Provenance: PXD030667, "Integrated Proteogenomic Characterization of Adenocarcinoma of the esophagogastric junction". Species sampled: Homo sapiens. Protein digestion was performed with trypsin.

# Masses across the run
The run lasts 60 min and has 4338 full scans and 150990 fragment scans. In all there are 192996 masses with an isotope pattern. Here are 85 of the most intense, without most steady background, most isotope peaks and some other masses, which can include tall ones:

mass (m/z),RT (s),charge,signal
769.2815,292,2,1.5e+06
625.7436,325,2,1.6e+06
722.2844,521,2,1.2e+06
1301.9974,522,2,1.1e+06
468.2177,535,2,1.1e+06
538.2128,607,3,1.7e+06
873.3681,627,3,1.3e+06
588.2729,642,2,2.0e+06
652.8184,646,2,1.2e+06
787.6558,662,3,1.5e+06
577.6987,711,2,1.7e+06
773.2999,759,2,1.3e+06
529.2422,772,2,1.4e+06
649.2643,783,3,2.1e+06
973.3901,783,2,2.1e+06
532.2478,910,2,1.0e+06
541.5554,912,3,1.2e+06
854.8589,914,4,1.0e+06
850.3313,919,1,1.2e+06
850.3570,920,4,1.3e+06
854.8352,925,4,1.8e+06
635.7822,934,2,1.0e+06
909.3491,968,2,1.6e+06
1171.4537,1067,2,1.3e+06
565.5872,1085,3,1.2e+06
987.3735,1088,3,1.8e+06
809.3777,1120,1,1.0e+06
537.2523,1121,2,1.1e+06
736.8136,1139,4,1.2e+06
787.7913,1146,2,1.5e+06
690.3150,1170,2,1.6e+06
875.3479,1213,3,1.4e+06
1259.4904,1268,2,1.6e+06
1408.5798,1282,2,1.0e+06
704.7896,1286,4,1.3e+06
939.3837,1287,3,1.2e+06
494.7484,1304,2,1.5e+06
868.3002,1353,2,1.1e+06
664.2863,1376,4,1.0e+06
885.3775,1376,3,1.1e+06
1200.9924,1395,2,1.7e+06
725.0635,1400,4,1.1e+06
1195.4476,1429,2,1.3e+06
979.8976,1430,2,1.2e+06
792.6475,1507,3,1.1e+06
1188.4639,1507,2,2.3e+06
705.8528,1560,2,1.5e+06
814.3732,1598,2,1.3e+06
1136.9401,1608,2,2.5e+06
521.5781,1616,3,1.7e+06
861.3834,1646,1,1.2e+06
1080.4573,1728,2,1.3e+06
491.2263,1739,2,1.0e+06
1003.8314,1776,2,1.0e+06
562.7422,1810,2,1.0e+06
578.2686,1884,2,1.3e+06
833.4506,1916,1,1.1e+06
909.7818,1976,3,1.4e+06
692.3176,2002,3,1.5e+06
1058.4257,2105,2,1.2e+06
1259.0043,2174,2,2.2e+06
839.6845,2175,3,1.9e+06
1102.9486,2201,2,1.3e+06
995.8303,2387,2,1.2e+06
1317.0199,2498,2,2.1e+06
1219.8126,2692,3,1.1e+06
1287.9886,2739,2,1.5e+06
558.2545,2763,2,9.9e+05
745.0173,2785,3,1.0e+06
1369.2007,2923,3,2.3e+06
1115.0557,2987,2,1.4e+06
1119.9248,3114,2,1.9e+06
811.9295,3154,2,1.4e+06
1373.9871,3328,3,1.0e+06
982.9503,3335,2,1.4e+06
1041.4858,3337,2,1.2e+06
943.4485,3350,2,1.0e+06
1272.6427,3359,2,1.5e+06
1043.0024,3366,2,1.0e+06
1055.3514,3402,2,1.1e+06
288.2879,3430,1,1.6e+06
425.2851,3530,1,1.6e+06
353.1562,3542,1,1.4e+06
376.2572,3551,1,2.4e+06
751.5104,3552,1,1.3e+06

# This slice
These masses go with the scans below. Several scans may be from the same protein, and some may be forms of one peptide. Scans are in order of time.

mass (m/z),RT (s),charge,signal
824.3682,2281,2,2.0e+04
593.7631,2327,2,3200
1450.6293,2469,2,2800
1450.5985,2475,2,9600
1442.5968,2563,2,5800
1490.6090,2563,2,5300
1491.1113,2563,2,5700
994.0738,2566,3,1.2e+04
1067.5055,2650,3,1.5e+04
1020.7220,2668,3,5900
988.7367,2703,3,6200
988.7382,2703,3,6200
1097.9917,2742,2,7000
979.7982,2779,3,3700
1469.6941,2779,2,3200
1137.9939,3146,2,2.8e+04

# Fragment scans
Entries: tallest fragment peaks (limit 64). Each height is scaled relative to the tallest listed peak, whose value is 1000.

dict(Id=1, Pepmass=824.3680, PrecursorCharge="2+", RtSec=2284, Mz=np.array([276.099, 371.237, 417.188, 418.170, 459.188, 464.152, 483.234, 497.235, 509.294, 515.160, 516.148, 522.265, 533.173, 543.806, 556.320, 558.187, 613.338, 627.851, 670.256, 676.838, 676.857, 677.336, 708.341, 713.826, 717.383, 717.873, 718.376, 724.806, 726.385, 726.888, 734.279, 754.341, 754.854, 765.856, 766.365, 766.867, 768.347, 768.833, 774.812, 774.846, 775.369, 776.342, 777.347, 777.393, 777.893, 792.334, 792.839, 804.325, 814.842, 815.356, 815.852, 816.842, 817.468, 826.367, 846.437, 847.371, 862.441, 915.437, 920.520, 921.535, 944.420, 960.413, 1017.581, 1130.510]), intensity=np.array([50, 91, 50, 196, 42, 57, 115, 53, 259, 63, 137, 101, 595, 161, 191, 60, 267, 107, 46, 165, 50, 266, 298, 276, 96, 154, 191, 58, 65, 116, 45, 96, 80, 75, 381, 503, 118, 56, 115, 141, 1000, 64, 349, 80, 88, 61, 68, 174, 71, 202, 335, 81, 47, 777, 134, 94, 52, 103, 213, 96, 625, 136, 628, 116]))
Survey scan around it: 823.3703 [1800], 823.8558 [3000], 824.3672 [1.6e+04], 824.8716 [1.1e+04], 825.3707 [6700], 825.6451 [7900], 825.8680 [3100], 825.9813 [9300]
Leading candidate: QS(ph)PAS(ph)PPPLGGGAPVR
ID confidence: 90%
Source protein: Protein scribble homolog (SCRIB, Q14160)
Explained peaks:
y3 371.237
y6 556.320
y7 613.338
y10 920.520
y11 1017.581
y11++ 509.294
y14++ 676.838
b4 464.152
y12-H3PO4++ 543.806
y14-H3PO4++ 627.851
b5-H3PO4 533.173
precursor-H3PO4++ 775.369
precursor-H2O++ 815.356
precursor-NH3++ 815.852
y14++ M+1 677.336

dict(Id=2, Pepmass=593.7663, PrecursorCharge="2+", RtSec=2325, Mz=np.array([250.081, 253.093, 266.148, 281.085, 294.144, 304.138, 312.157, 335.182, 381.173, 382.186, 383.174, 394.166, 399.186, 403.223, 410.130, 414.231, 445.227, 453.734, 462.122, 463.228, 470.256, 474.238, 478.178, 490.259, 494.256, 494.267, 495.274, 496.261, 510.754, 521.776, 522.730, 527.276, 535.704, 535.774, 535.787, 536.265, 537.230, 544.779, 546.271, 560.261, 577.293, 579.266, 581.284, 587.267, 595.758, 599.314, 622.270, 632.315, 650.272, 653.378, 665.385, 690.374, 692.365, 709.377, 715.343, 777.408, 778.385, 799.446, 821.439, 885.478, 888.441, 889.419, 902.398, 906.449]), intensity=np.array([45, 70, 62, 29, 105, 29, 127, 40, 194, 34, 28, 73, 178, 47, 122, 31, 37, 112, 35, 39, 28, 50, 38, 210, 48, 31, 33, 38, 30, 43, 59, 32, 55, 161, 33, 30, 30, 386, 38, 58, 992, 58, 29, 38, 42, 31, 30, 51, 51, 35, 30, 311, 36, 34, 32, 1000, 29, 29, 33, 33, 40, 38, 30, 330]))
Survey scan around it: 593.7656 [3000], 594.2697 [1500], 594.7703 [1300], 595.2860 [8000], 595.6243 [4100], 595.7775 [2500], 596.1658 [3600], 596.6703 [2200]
Leading candidate: S(ph)LESISSIDR
ID confidence: 99%
Source protein: Protein scribble homolog (SCRIB, Q14160)
Explained peaks:
y3 403.223
y4 490.259
y5 577.293
y6 690.374
y7 777.408
y8 906.449
y8++ 453.734
b2 281.085
b3 410.130
y5-NH3 560.261
y8-H2O 888.441
y8-NH3 889.419
b3-H3PO4 312.157
b4-H3PO4 399.186
a2 253.093
precursor-H3PO4++ 544.779

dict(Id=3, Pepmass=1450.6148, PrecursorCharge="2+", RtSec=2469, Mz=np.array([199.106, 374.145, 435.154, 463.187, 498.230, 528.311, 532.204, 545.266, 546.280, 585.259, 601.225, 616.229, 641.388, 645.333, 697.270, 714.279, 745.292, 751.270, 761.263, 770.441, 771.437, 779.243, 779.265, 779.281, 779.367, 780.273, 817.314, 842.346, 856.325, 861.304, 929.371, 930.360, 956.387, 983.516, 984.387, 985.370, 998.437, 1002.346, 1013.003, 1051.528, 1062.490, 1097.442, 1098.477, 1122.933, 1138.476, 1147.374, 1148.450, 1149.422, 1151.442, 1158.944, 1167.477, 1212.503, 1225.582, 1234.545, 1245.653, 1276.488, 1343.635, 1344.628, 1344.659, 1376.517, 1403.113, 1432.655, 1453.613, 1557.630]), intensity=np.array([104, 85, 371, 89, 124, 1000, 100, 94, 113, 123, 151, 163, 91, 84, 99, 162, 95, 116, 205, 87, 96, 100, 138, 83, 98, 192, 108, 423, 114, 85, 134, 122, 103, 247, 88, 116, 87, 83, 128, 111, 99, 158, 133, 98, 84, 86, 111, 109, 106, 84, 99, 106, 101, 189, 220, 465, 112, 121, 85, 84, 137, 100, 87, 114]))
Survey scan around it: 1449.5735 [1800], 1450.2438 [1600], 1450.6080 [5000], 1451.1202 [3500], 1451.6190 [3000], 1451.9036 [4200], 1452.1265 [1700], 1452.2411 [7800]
Leading candidate: M(ox)AESPC(cam)SPSGQQPPSPPS(ph)PDELPANVK
ID confidence: 90%
Source protein: Protein scribble homolog (SCRIB, Q14160)
Explained peaks:
y5 528.311
y6 641.388
y7 770.441
y12 1343.635
b4 435.154
b5 532.204
b7 779.265
b11 1148.450
b12 1276.488
b15 1557.630
y10-H3PO4 1051.528
y12-H3PO4 1245.653
b7-H2O 761.263
b10-H2O 1002.346
a7 751.270
internal-PSGQQ 498.230
y12 M+1 1344.628

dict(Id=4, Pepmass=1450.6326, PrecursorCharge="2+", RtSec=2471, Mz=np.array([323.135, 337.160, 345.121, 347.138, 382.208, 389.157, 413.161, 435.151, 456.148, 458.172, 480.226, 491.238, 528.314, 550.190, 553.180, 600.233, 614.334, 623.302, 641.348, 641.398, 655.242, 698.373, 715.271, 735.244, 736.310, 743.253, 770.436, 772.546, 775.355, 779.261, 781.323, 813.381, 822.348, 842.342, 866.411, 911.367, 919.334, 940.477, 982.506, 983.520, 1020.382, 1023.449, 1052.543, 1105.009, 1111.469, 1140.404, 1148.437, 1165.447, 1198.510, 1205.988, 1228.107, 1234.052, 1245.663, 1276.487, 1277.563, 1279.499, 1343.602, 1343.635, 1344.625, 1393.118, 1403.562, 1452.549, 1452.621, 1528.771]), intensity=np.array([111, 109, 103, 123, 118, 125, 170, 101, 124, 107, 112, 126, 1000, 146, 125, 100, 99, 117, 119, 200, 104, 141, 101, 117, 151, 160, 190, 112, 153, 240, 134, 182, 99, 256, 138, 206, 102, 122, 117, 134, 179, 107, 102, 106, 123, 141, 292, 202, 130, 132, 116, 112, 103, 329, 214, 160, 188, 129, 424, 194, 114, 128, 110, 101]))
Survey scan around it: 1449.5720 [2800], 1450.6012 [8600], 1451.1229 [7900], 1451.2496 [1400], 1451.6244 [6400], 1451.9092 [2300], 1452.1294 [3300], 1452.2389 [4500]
Same precursor as scan 3 and at about the same time. The peaks in common include that scan's b4, b7, b11, b12, y5, y6, y7 and y12.
Leading candidate: M(ox)AESPC(cam)SPSGQQPPSPPS(ph)PDELPANVK
ID confidence: 85%
Also possible: M(ox)AESPC(cam)SPSGQQPPS(ph)PPSPDELPANVK - 5%
Source protein: Protein scribble homolog (SCRIB, Q14160)
Explained peaks for the leading candidate:
y5 528.314
y6 641.398
y7 770.436
y9 982.506
y12 1343.635
y21++ 1105.009
b4 435.151
b7 779.261
b10 1020.382
b11 1148.437
b12 1276.487
y12-H3PO4 1245.663
b7-CH4SO 715.271
internal-SPC(cam) 345.121
internal-PANV 382.208
internal-PDELPA 623.302

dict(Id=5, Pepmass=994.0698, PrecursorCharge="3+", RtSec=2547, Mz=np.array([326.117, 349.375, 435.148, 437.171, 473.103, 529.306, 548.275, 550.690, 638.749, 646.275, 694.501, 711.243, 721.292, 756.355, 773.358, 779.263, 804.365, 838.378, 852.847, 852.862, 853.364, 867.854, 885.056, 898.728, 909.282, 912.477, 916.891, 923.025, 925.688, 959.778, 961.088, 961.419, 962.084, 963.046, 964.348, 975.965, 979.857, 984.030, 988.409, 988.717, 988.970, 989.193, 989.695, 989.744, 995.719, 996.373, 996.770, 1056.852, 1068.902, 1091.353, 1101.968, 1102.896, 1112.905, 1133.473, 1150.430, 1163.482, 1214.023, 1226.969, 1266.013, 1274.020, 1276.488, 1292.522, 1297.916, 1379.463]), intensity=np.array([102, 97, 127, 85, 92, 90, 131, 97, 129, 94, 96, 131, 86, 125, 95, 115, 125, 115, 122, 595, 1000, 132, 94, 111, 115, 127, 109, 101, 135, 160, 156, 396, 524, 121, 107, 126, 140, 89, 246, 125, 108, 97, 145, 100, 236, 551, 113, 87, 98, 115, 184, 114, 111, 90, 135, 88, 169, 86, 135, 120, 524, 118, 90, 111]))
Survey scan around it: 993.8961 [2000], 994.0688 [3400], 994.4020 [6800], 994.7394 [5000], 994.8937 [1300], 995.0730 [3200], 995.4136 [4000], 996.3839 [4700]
Compared with scan 4, the neutral mass is about 79.94 Da heavier. Shared peaks include scan 4's b4, b7 and b12.
Leading candidate: M(ox)AESPC(cam)SPSGQQPPS(ph)PPS(ph)PDELPANVK
ID confidence: 60%
Source protein: Protein scribble homolog (SCRIB, Q14160), if the peptide is right
Explained peaks:
y15++ 852.862
y16++ 916.891
b4 435.148
b7 779.263
b12 1276.488
precursor-H3PO4+++ 961.419
y15++ M+1 853.364

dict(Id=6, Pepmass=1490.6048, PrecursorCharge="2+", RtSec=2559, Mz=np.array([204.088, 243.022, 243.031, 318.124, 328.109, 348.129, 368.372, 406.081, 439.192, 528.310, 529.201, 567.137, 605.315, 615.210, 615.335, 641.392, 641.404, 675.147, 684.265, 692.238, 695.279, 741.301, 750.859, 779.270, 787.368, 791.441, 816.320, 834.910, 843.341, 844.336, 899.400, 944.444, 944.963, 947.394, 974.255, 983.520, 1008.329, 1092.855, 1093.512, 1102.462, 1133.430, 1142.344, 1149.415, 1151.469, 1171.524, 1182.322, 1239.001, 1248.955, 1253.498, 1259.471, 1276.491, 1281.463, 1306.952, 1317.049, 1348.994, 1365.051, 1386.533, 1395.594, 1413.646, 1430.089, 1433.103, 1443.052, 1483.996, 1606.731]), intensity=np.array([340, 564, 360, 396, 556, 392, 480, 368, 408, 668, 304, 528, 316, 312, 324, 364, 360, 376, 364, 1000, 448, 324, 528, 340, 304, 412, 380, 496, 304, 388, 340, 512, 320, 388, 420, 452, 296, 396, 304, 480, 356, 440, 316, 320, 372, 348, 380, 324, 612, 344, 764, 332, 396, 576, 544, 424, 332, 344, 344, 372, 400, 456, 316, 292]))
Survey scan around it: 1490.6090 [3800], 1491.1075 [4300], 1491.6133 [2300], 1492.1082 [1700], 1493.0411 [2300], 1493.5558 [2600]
Compared with scan 4, the neutral mass is about 79.94 Da heavier. The peaks in common include scan 4's b7, b12, y5 and y6.
Leading candidate: M(ox)AESPC(cam)SPSGQQPPS(ph)PPS(ph)PDELPANVK
ID confidence: 60%
Source protein: Protein scribble homolog (SCRIB, Q14160), if the peptide is right
Explained peaks:
y5 528.310
y6 641.404
y24++ 1317.049
b3 348.129
b6 692.238
b7 779.270
b12 1276.491
y15-H3PO4 1606.731
b12-NH3 1259.471

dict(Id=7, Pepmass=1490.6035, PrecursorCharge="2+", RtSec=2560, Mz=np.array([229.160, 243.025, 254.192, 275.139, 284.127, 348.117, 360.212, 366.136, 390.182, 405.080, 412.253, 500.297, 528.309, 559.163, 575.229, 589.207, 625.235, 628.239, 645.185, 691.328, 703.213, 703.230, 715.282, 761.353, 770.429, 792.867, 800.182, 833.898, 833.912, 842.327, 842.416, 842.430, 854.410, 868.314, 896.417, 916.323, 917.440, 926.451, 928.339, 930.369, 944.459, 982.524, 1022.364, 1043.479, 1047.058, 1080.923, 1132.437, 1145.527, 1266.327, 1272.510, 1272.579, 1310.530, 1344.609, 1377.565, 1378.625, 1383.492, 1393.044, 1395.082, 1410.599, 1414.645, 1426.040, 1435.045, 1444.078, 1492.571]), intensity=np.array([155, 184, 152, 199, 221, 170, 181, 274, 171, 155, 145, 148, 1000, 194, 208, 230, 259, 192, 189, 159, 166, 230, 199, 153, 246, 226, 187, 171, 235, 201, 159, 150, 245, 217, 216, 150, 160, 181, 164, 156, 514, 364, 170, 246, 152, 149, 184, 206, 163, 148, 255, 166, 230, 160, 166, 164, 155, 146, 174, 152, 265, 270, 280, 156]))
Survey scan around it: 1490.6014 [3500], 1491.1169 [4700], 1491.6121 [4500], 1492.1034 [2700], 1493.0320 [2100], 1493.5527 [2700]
Leading candidate: M(ox)AESPC(cam)SPSGQQPPS(ph)PPS(ph)PDELPANVK
ID confidence: 40%
Also possible: M(ox)AES(ph)PC(cam)SPSGQQPPSPPS(ph)PDELPANVK - 5%; M(ox)AESPC(cam)S(ph)PSGQQPPSPPS(ph)PDELPANVK - 5%
Source protein: Protein scribble homolog (SCRIB, Q14160), if the peptide is right
Explained peaks for the leading candidate:
y5 528.309
y7 770.429
y9 982.524
b3 348.117
b6-CH4SO 628.239

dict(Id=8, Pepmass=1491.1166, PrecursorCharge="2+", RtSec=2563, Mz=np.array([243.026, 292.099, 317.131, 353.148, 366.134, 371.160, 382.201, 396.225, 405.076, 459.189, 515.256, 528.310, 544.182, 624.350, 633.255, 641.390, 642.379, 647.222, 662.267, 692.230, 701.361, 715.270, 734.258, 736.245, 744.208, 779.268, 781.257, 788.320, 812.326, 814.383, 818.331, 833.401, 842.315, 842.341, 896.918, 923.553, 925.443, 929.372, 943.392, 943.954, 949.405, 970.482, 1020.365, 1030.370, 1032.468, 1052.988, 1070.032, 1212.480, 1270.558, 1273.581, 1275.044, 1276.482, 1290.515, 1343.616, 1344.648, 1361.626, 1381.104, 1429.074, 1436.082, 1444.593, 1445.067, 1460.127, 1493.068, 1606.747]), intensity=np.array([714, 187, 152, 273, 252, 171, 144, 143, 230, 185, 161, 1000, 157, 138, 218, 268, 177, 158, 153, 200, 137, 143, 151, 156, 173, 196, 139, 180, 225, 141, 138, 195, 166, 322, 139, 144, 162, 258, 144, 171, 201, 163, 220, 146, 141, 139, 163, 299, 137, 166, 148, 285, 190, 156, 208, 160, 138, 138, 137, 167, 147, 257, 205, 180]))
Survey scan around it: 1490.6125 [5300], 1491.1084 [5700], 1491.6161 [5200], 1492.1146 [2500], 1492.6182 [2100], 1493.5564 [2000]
Leading candidate: M(ox)AESPC(cam)SPSGQQPPS(ph)PPS(ph)PDELPANVK at M+1
ID confidence: 85%
Source protein: Protein scribble homolog (SCRIB, Q14160)
Explained peaks:
y5 528.310
y6 641.390
y12 1343.616
b6 692.230
b7 779.268
b10 1020.365
b12 1276.482
y15-H3PO4 1606.747
b7-CH4SO 715.270
b12-CH4SO 1212.480

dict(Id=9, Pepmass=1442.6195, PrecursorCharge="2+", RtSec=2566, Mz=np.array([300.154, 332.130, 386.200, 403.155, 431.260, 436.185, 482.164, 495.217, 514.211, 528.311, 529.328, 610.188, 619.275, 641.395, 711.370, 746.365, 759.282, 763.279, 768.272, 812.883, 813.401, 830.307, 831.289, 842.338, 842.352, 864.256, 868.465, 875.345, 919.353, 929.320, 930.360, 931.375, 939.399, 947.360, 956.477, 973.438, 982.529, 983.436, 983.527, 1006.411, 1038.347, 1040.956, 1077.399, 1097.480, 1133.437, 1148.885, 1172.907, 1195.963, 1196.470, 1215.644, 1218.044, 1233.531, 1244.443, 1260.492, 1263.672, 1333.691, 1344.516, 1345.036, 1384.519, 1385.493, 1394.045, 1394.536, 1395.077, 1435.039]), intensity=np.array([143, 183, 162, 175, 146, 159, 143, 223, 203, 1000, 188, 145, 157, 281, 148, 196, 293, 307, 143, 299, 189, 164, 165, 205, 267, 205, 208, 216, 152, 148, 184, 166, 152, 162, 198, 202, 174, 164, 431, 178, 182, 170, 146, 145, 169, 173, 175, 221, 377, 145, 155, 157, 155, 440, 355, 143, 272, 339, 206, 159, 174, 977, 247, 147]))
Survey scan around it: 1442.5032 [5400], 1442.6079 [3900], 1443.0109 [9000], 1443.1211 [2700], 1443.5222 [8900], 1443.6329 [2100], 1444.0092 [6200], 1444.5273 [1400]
Relative to scan 3, this peptide measures about 15.99 Da lighter. Shared peaks include scan 3's y5 and y6. Moved by the same mass: that scan's b7 to 763.279, b12 to 1260.492.
Leading candidate: MAESPC(cam)SPSGQQPPS(ph)PPSPDELPANVK
ID confidence: 80%
Also possible: MAESPC(cam)SPSGQQPPSPPS(ph)PDELPANVK - 10%
Source protein: Protein scribble homolog (SCRIB, Q14160)
Explained peaks for the leading candidate:
y4 431.260
y5 528.311
y6 641.395
y9 982.529
y12 1263.672
y15++ 812.883
y23++ 1233.531
b3 332.130
b7 763.279
b9 947.360
b12 1260.492

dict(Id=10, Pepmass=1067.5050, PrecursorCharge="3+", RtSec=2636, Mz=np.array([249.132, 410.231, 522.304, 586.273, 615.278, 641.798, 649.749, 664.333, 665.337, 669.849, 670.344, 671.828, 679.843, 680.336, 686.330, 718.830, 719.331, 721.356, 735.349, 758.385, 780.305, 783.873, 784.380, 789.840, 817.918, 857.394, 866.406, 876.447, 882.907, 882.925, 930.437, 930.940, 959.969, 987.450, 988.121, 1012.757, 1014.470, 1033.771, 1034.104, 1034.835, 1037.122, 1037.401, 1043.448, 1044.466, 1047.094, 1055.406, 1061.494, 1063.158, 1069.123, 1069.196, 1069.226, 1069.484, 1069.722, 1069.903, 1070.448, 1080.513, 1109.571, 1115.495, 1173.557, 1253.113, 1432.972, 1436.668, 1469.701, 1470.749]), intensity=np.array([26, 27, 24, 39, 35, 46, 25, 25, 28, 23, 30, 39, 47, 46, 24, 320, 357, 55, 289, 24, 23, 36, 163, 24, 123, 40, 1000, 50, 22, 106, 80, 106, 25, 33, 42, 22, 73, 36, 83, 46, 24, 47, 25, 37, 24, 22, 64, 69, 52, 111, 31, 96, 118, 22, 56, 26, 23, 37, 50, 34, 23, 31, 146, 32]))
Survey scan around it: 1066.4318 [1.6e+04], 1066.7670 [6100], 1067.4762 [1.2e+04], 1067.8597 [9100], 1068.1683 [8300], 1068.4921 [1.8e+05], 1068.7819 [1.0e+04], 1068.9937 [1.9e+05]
Leading candidate: AAVPTSHPPEDAPAQPPTPGPAAS(ph)PEQLSFR
ID confidence: 90%
Source protein: Protein scribble homolog (SCRIB, Q14160)
Explained peaks:
y4 522.304
y7 876.447
y8 1043.448
y11++ 641.798
y13 1436.668
y13++ 718.830
y16++ 866.406
y17++ 930.437
y19++ 1014.470
b7 664.333
b12 1173.557
b15 1469.701
b15++ 735.349
b16++ 783.873
b18++ 882.925
b20++ 959.969
y13-H3PO4++ 669.849
y16-H2O++ 857.394
precursor-H3PO4+++ 1034.835
precursor-H2O+++ 1061.494
y13-H3PO4++ M+1 670.344
y13++ M+1 719.331
y17++ M+1 930.940

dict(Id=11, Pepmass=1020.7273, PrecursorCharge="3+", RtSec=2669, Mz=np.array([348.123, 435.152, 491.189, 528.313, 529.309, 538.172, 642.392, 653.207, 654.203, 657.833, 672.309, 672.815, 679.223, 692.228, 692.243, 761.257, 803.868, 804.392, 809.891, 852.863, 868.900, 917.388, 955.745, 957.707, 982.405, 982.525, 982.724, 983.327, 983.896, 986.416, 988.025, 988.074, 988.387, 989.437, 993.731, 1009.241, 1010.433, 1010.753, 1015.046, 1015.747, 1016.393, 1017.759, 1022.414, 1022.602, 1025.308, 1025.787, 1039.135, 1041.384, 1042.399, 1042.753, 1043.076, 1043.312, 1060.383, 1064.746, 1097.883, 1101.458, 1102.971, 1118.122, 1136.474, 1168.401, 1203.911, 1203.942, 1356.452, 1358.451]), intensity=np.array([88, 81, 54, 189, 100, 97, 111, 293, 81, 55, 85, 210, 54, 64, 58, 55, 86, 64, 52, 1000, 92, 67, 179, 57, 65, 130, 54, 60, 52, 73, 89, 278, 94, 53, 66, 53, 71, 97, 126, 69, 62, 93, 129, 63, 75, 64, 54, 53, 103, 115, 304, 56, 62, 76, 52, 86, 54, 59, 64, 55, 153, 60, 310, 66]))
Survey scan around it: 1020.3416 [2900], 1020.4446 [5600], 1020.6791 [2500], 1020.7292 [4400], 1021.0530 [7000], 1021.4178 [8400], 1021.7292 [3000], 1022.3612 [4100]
Relative to scan 4, the neutral mass is about 159.91 Da heavier. Recurring here: scan 4's b4, y5 and y9.
Leading candidate: M(ox)AESPC(cam)S(ph)PSGQQPPS(ph)PPS(ph)PDELPANVK
ID confidence: 80%
Source protein: Protein scribble homolog (SCRIB, Q14160), if the peptide is right
Explained peaks:
y5 528.313
y9 982.525
y12++ 672.309
y15++ 852.863
y20++ 1101.458
b3 348.123
b4 435.152
b6 692.243
b9 1043.312
b12 1356.452
y15-H3PO4++ 803.868
b7-H3PO4 761.257
b9-H2O 1025.308
precursor-H3PO4+++ 988.074
precursor-NH3+++ 1015.046

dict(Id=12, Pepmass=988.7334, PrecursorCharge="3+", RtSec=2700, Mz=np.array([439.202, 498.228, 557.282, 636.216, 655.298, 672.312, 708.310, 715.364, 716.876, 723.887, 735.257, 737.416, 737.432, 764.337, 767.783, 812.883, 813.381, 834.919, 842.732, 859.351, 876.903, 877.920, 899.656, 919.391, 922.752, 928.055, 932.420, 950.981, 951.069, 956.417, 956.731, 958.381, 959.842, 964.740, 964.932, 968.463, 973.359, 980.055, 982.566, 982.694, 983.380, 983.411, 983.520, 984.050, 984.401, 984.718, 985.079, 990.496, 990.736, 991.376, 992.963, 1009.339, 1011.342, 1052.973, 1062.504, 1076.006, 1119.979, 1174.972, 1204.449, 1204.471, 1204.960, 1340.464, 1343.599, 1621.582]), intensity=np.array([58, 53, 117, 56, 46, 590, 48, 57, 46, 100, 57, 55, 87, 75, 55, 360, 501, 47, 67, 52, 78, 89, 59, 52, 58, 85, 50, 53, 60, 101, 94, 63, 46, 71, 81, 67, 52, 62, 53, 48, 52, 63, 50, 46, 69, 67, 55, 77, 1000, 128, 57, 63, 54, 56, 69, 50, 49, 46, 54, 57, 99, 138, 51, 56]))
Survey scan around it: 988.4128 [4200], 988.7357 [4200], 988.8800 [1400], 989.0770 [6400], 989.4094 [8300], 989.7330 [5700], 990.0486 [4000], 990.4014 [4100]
Leading candidate: MAESPC(cam)S(ph)PSGQQPPSPPS(ph)PDELPANVK
ID confidence: 25%
Also possible: MAES(ph)PC(cam)SPSGQQPPSPPS(ph)PDELPANVK - 25%; MAESPC(cam)SPS(ph)GQQPPSPPS(ph)PDELPANVK - 5%
Source protein: Protein scribble homolog (SCRIB, Q14160), if the peptide is right
Explained peaks for the leading candidate:
y12 1343.599
y12++ 672.312
y14++ 764.337
y15++ 812.883
y16++ 876.903
b12 1340.464
b15 1621.582
y14-H3PO4++ 715.364
y17-NH3++ 932.420
y20-NH3++ 1052.973
internal-PSGQQ 498.228
y15++ M+1 813.381

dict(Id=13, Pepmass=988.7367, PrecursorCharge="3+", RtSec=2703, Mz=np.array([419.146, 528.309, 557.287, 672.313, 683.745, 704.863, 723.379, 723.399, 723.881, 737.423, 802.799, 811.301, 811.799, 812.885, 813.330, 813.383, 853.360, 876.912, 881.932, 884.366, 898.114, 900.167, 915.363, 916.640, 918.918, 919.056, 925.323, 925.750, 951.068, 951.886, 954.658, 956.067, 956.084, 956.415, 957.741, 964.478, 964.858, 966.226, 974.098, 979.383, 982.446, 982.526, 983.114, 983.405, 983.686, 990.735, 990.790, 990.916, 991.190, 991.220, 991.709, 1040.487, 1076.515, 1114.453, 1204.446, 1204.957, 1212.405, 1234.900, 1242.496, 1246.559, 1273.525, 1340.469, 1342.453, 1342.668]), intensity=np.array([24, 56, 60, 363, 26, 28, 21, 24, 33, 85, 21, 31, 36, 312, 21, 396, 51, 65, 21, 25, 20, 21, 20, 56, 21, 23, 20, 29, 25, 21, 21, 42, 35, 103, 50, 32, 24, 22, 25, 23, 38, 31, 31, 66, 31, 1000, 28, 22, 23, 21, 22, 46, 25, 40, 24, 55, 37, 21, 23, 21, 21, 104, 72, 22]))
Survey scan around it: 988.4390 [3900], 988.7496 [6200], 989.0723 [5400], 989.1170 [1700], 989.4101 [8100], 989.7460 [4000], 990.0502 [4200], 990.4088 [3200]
Leading candidate: MAESPC(cam)S(ph)PSGQQPPSPPS(ph)PDELPANVK
ID confidence: 45%
Also possible: MAES(ph)PC(cam)SPSGQQPPSPPS(ph)PDELPANVK - 40%; MAESPC(cam)SPS(ph)GQQPPSPPS(ph)PDELPANVK - 5%
Source protein: Protein scribble homolog (SCRIB, Q14160)
Explained peaks for the leading candidate:
y5 528.309
y9 982.526
y11 1246.559
y12++ 672.313
y15++ 812.885
y16++ 876.912
y23++ 1273.525
b11 1212.405
b12 1340.469
b12-H3PO4 1242.496
precursor-H3PO4+++ 956.084
y15++ M+1 813.383
precursor-H3PO4+++ M+1 956.415

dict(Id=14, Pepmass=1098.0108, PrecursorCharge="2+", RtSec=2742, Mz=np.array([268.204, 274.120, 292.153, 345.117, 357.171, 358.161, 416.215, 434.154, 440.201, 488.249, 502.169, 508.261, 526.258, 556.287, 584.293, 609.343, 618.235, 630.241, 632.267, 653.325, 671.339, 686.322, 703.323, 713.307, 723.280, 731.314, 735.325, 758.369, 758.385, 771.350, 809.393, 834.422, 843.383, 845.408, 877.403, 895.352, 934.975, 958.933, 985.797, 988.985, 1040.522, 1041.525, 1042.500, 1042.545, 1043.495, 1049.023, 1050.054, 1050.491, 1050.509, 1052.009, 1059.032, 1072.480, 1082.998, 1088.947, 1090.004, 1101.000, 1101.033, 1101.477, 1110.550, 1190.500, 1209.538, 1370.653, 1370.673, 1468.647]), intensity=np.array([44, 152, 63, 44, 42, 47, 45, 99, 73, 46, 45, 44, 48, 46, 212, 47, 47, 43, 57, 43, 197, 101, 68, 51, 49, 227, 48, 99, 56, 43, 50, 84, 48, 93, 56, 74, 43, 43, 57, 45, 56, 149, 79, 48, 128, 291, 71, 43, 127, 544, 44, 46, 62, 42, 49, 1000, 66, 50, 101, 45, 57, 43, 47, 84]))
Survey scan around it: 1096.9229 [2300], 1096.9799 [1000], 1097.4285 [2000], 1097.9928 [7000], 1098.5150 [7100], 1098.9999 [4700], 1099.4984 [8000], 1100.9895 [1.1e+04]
Leading candidate: NSLESISS(ph)IDRELSPEGPGK
ID confidence: 15%
Also possible: NSLESIS(ph)SIDRELSPEGPGK - 15%; NS(ph)LESISSIDRELSPEGPGK - 10%; NSLES(ph)ISSIDRELSPEGPGK - 10%
Source protein: Protein scribble homolog (SCRIB, Q14160), if the peptide is right
Explained peaks for the leading candidate:
y6 584.293
y7 671.339
y7-H2O 653.325
precursor-H3PO4++ 1049.023

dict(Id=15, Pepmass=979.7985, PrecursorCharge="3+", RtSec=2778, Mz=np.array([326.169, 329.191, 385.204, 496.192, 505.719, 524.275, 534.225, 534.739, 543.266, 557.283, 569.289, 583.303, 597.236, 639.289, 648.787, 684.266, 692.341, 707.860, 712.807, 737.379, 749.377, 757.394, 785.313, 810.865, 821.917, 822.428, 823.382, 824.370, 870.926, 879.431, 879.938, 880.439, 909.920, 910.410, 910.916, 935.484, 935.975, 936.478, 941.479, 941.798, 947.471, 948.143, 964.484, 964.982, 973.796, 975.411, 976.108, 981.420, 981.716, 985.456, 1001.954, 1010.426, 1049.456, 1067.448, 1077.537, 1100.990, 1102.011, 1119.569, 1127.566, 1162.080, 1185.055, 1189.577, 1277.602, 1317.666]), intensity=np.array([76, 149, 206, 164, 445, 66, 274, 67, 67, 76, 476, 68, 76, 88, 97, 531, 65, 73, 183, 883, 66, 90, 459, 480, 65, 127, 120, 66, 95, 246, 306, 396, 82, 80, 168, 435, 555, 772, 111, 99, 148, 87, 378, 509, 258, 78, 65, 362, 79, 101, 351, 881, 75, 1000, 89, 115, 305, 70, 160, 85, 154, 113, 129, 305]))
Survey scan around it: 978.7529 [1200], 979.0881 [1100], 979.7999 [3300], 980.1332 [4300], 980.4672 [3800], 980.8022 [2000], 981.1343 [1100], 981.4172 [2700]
Leading candidate: LAEAPSPAPTPSPTPVEDLGPQTSTS(ph)PGR
ID confidence: 98%
Source protein: Protein scribble homolog (SCRIB, Q14160)
Explained peaks:
y3 329.191
y4 496.192
y5 597.236
y6 684.266
y7 785.313
y9 1010.426
y9++ 505.719
y10 1067.448
y10++ 534.225
y13++ 712.807
y15++ 810.865
y17++ 909.920
y19++ 1001.954
y21++ 1100.990
y23++ 1185.055
b4 385.204
b6 569.289
b8 737.379
b10 935.484
b12 1119.569
b14 1317.666
y10-H2O 1049.456
y12-H2O++ 639.289
precursor-H2O+++ 973.796
internal-PVE 326.169

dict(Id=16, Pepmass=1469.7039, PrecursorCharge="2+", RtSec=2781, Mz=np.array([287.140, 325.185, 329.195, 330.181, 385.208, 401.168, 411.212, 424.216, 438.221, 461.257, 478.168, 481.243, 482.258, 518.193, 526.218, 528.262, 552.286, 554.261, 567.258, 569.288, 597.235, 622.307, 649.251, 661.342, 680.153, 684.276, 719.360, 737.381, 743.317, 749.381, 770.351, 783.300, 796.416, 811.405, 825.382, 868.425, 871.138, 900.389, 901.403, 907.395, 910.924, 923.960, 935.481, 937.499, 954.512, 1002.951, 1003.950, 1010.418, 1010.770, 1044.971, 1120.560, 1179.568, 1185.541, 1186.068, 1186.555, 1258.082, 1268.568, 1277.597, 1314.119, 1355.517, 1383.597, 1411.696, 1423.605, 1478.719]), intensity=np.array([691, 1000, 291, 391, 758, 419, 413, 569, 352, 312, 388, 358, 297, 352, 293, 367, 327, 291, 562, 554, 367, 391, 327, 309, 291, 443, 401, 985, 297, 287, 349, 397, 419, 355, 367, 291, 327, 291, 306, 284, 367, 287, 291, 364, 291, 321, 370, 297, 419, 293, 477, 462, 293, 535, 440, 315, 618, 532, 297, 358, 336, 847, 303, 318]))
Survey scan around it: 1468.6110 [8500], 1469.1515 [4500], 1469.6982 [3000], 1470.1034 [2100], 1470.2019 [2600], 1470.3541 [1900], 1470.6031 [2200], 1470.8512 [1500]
Leading candidate: LAEAPSPAPTPSPTPVEDLGPQTSTS(ph)PGR at M+1
ID confidence: 70%
Also possible: LAEAPSPAPTPSPTPVEDLGPQTS(ph)TSPGR at M+1 - 5%; LAEAPSPAPTPSPTPVEDLGPQTST(ph)SPGR at M+1 - 5%
Source protein: Protein scribble homolog (SCRIB, Q14160)
Explained peaks for the leading candidate:
y3 329.195
y5 597.235
y6 684.276
y9 1010.418
b4 385.208
b5 482.258
b6 569.288
b8 737.381
b10 935.481
y17-NH3++ 901.403
y24-H3PO4++ 1179.568
y25-NH3++ 1268.568
b8-H2O 719.360

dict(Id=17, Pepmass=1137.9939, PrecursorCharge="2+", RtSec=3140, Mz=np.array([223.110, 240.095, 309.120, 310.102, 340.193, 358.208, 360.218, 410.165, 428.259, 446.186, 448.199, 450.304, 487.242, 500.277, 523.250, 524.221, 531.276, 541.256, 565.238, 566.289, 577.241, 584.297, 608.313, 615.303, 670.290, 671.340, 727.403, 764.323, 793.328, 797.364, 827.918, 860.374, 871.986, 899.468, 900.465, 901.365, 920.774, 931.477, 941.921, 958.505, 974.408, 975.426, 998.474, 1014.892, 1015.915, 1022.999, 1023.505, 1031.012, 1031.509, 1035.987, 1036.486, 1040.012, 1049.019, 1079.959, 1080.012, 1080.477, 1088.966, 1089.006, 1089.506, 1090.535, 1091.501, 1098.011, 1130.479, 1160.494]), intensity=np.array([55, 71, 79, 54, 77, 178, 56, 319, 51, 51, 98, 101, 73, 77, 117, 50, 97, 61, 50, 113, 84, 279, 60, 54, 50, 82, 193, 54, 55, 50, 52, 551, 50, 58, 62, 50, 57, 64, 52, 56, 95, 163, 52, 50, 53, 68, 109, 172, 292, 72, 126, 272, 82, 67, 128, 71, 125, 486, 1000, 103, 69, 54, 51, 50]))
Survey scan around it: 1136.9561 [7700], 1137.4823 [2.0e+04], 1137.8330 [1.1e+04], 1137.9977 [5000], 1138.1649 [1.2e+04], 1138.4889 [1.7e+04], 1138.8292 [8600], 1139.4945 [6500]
Leading candidate: NS(ph)LESISSIDRELS(ph)PEGPGK
ID confidence: 10%
Also possible: NS(ph)LESISS(ph)IDRELSPEGPGK - 10%; NS(ph)LESIS(ph)SIDRELSPEGPGK - 10%; NS(ph)LES(ph)ISSIDRELSPEGPGK - 5%
Source protein: Protein scribble homolog (SCRIB, Q14160), if the peptide is right
Explained peaks for the leading candidate:
y4 358.208
y5 487.242
y6 584.297
y6-H2O 566.289
y9-H2O 975.426
b7-H2O 793.328
b14-H3PO4++ 797.364
precursor-H3PO4++ 1089.006
precursor-H3PO4++ M+1 1089.506

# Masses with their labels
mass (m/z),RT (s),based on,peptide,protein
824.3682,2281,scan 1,QS(ph)PAS(ph)PPPLGGGAPVR,SCRIB
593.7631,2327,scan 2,S(ph)LESISSIDR,SCRIB
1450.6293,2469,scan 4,M(ox)AESPC(cam)SPSGQQPPSPPS(ph)PDELPANVK (site uncertain),SCRIB
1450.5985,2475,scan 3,M(ox)AESPC(cam)SPSGQQPPSPPS(ph)PDELPANVK,SCRIB
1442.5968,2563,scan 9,MAESPC(cam)SPSGQQPPS(ph)PPSPDELPANVK (site uncertain),SCRIB
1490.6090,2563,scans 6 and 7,M(ox)AESPC(cam)SPSGQQPPS(ph)PPS(ph)PDELPANVK (uncertain),"SCRIB, if the peptide is right"
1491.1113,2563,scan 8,M(ox)AESPC(cam)SPSGQQPPS(ph)PPS(ph)PDELPANVK at M+1,SCRIB
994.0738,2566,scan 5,M(ox)AESPC(cam)SPSGQQPPS(ph)PPS(ph)PDELPANVK (uncertain),"SCRIB, if the peptide is right"
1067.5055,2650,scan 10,AAVPTSHPPEDAPAQPPTPGPAAS(ph)PEQLSFR,SCRIB
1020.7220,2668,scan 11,M(ox)AESPC(cam)S(ph)PSGQQPPS(ph)PPS(ph)PDELPANVK (uncertain),"SCRIB, if the peptide is right"
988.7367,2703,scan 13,MAESPC(cam)S(ph)PSGQQPPSPPS(ph)PDELPANVK (site uncertain),SCRIB
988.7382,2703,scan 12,MAESPC(cam)S(ph)PSGQQPPSPPS(ph)PDELPANVK (only a guess),"SCRIB, if the peptide is right"
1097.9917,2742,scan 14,NSLESISS(ph)IDRELSPEGPGK (only a guess),"SCRIB, if the peptide is right"
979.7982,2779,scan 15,LAEAPSPAPTPSPTPVEDLGPQTSTS(ph)PGR,SCRIB
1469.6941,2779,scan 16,LAEAPSPAPTPSPTPVEDLGPQTSTS(ph)PGR at M+1 (site uncertain),SCRIB
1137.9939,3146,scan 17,NS(ph)LESISSIDRELS(ph)PEGPGK (only a guess),"SCRIB, if the peptide is right"

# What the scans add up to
- Scans 1, 2, 3, 4, 8, 9, 10, 13, 15 and 16: 5 peptides of Protein scribble homolog (SCRIB, Q14160). These scans cover residues 1220-1229, 1292-1318, 1325-1355, 1444-1459 and 1536-1564 of its 1655 residues. Scans 5, 6, 7, 11, 12, 14 and 17 may belong here too.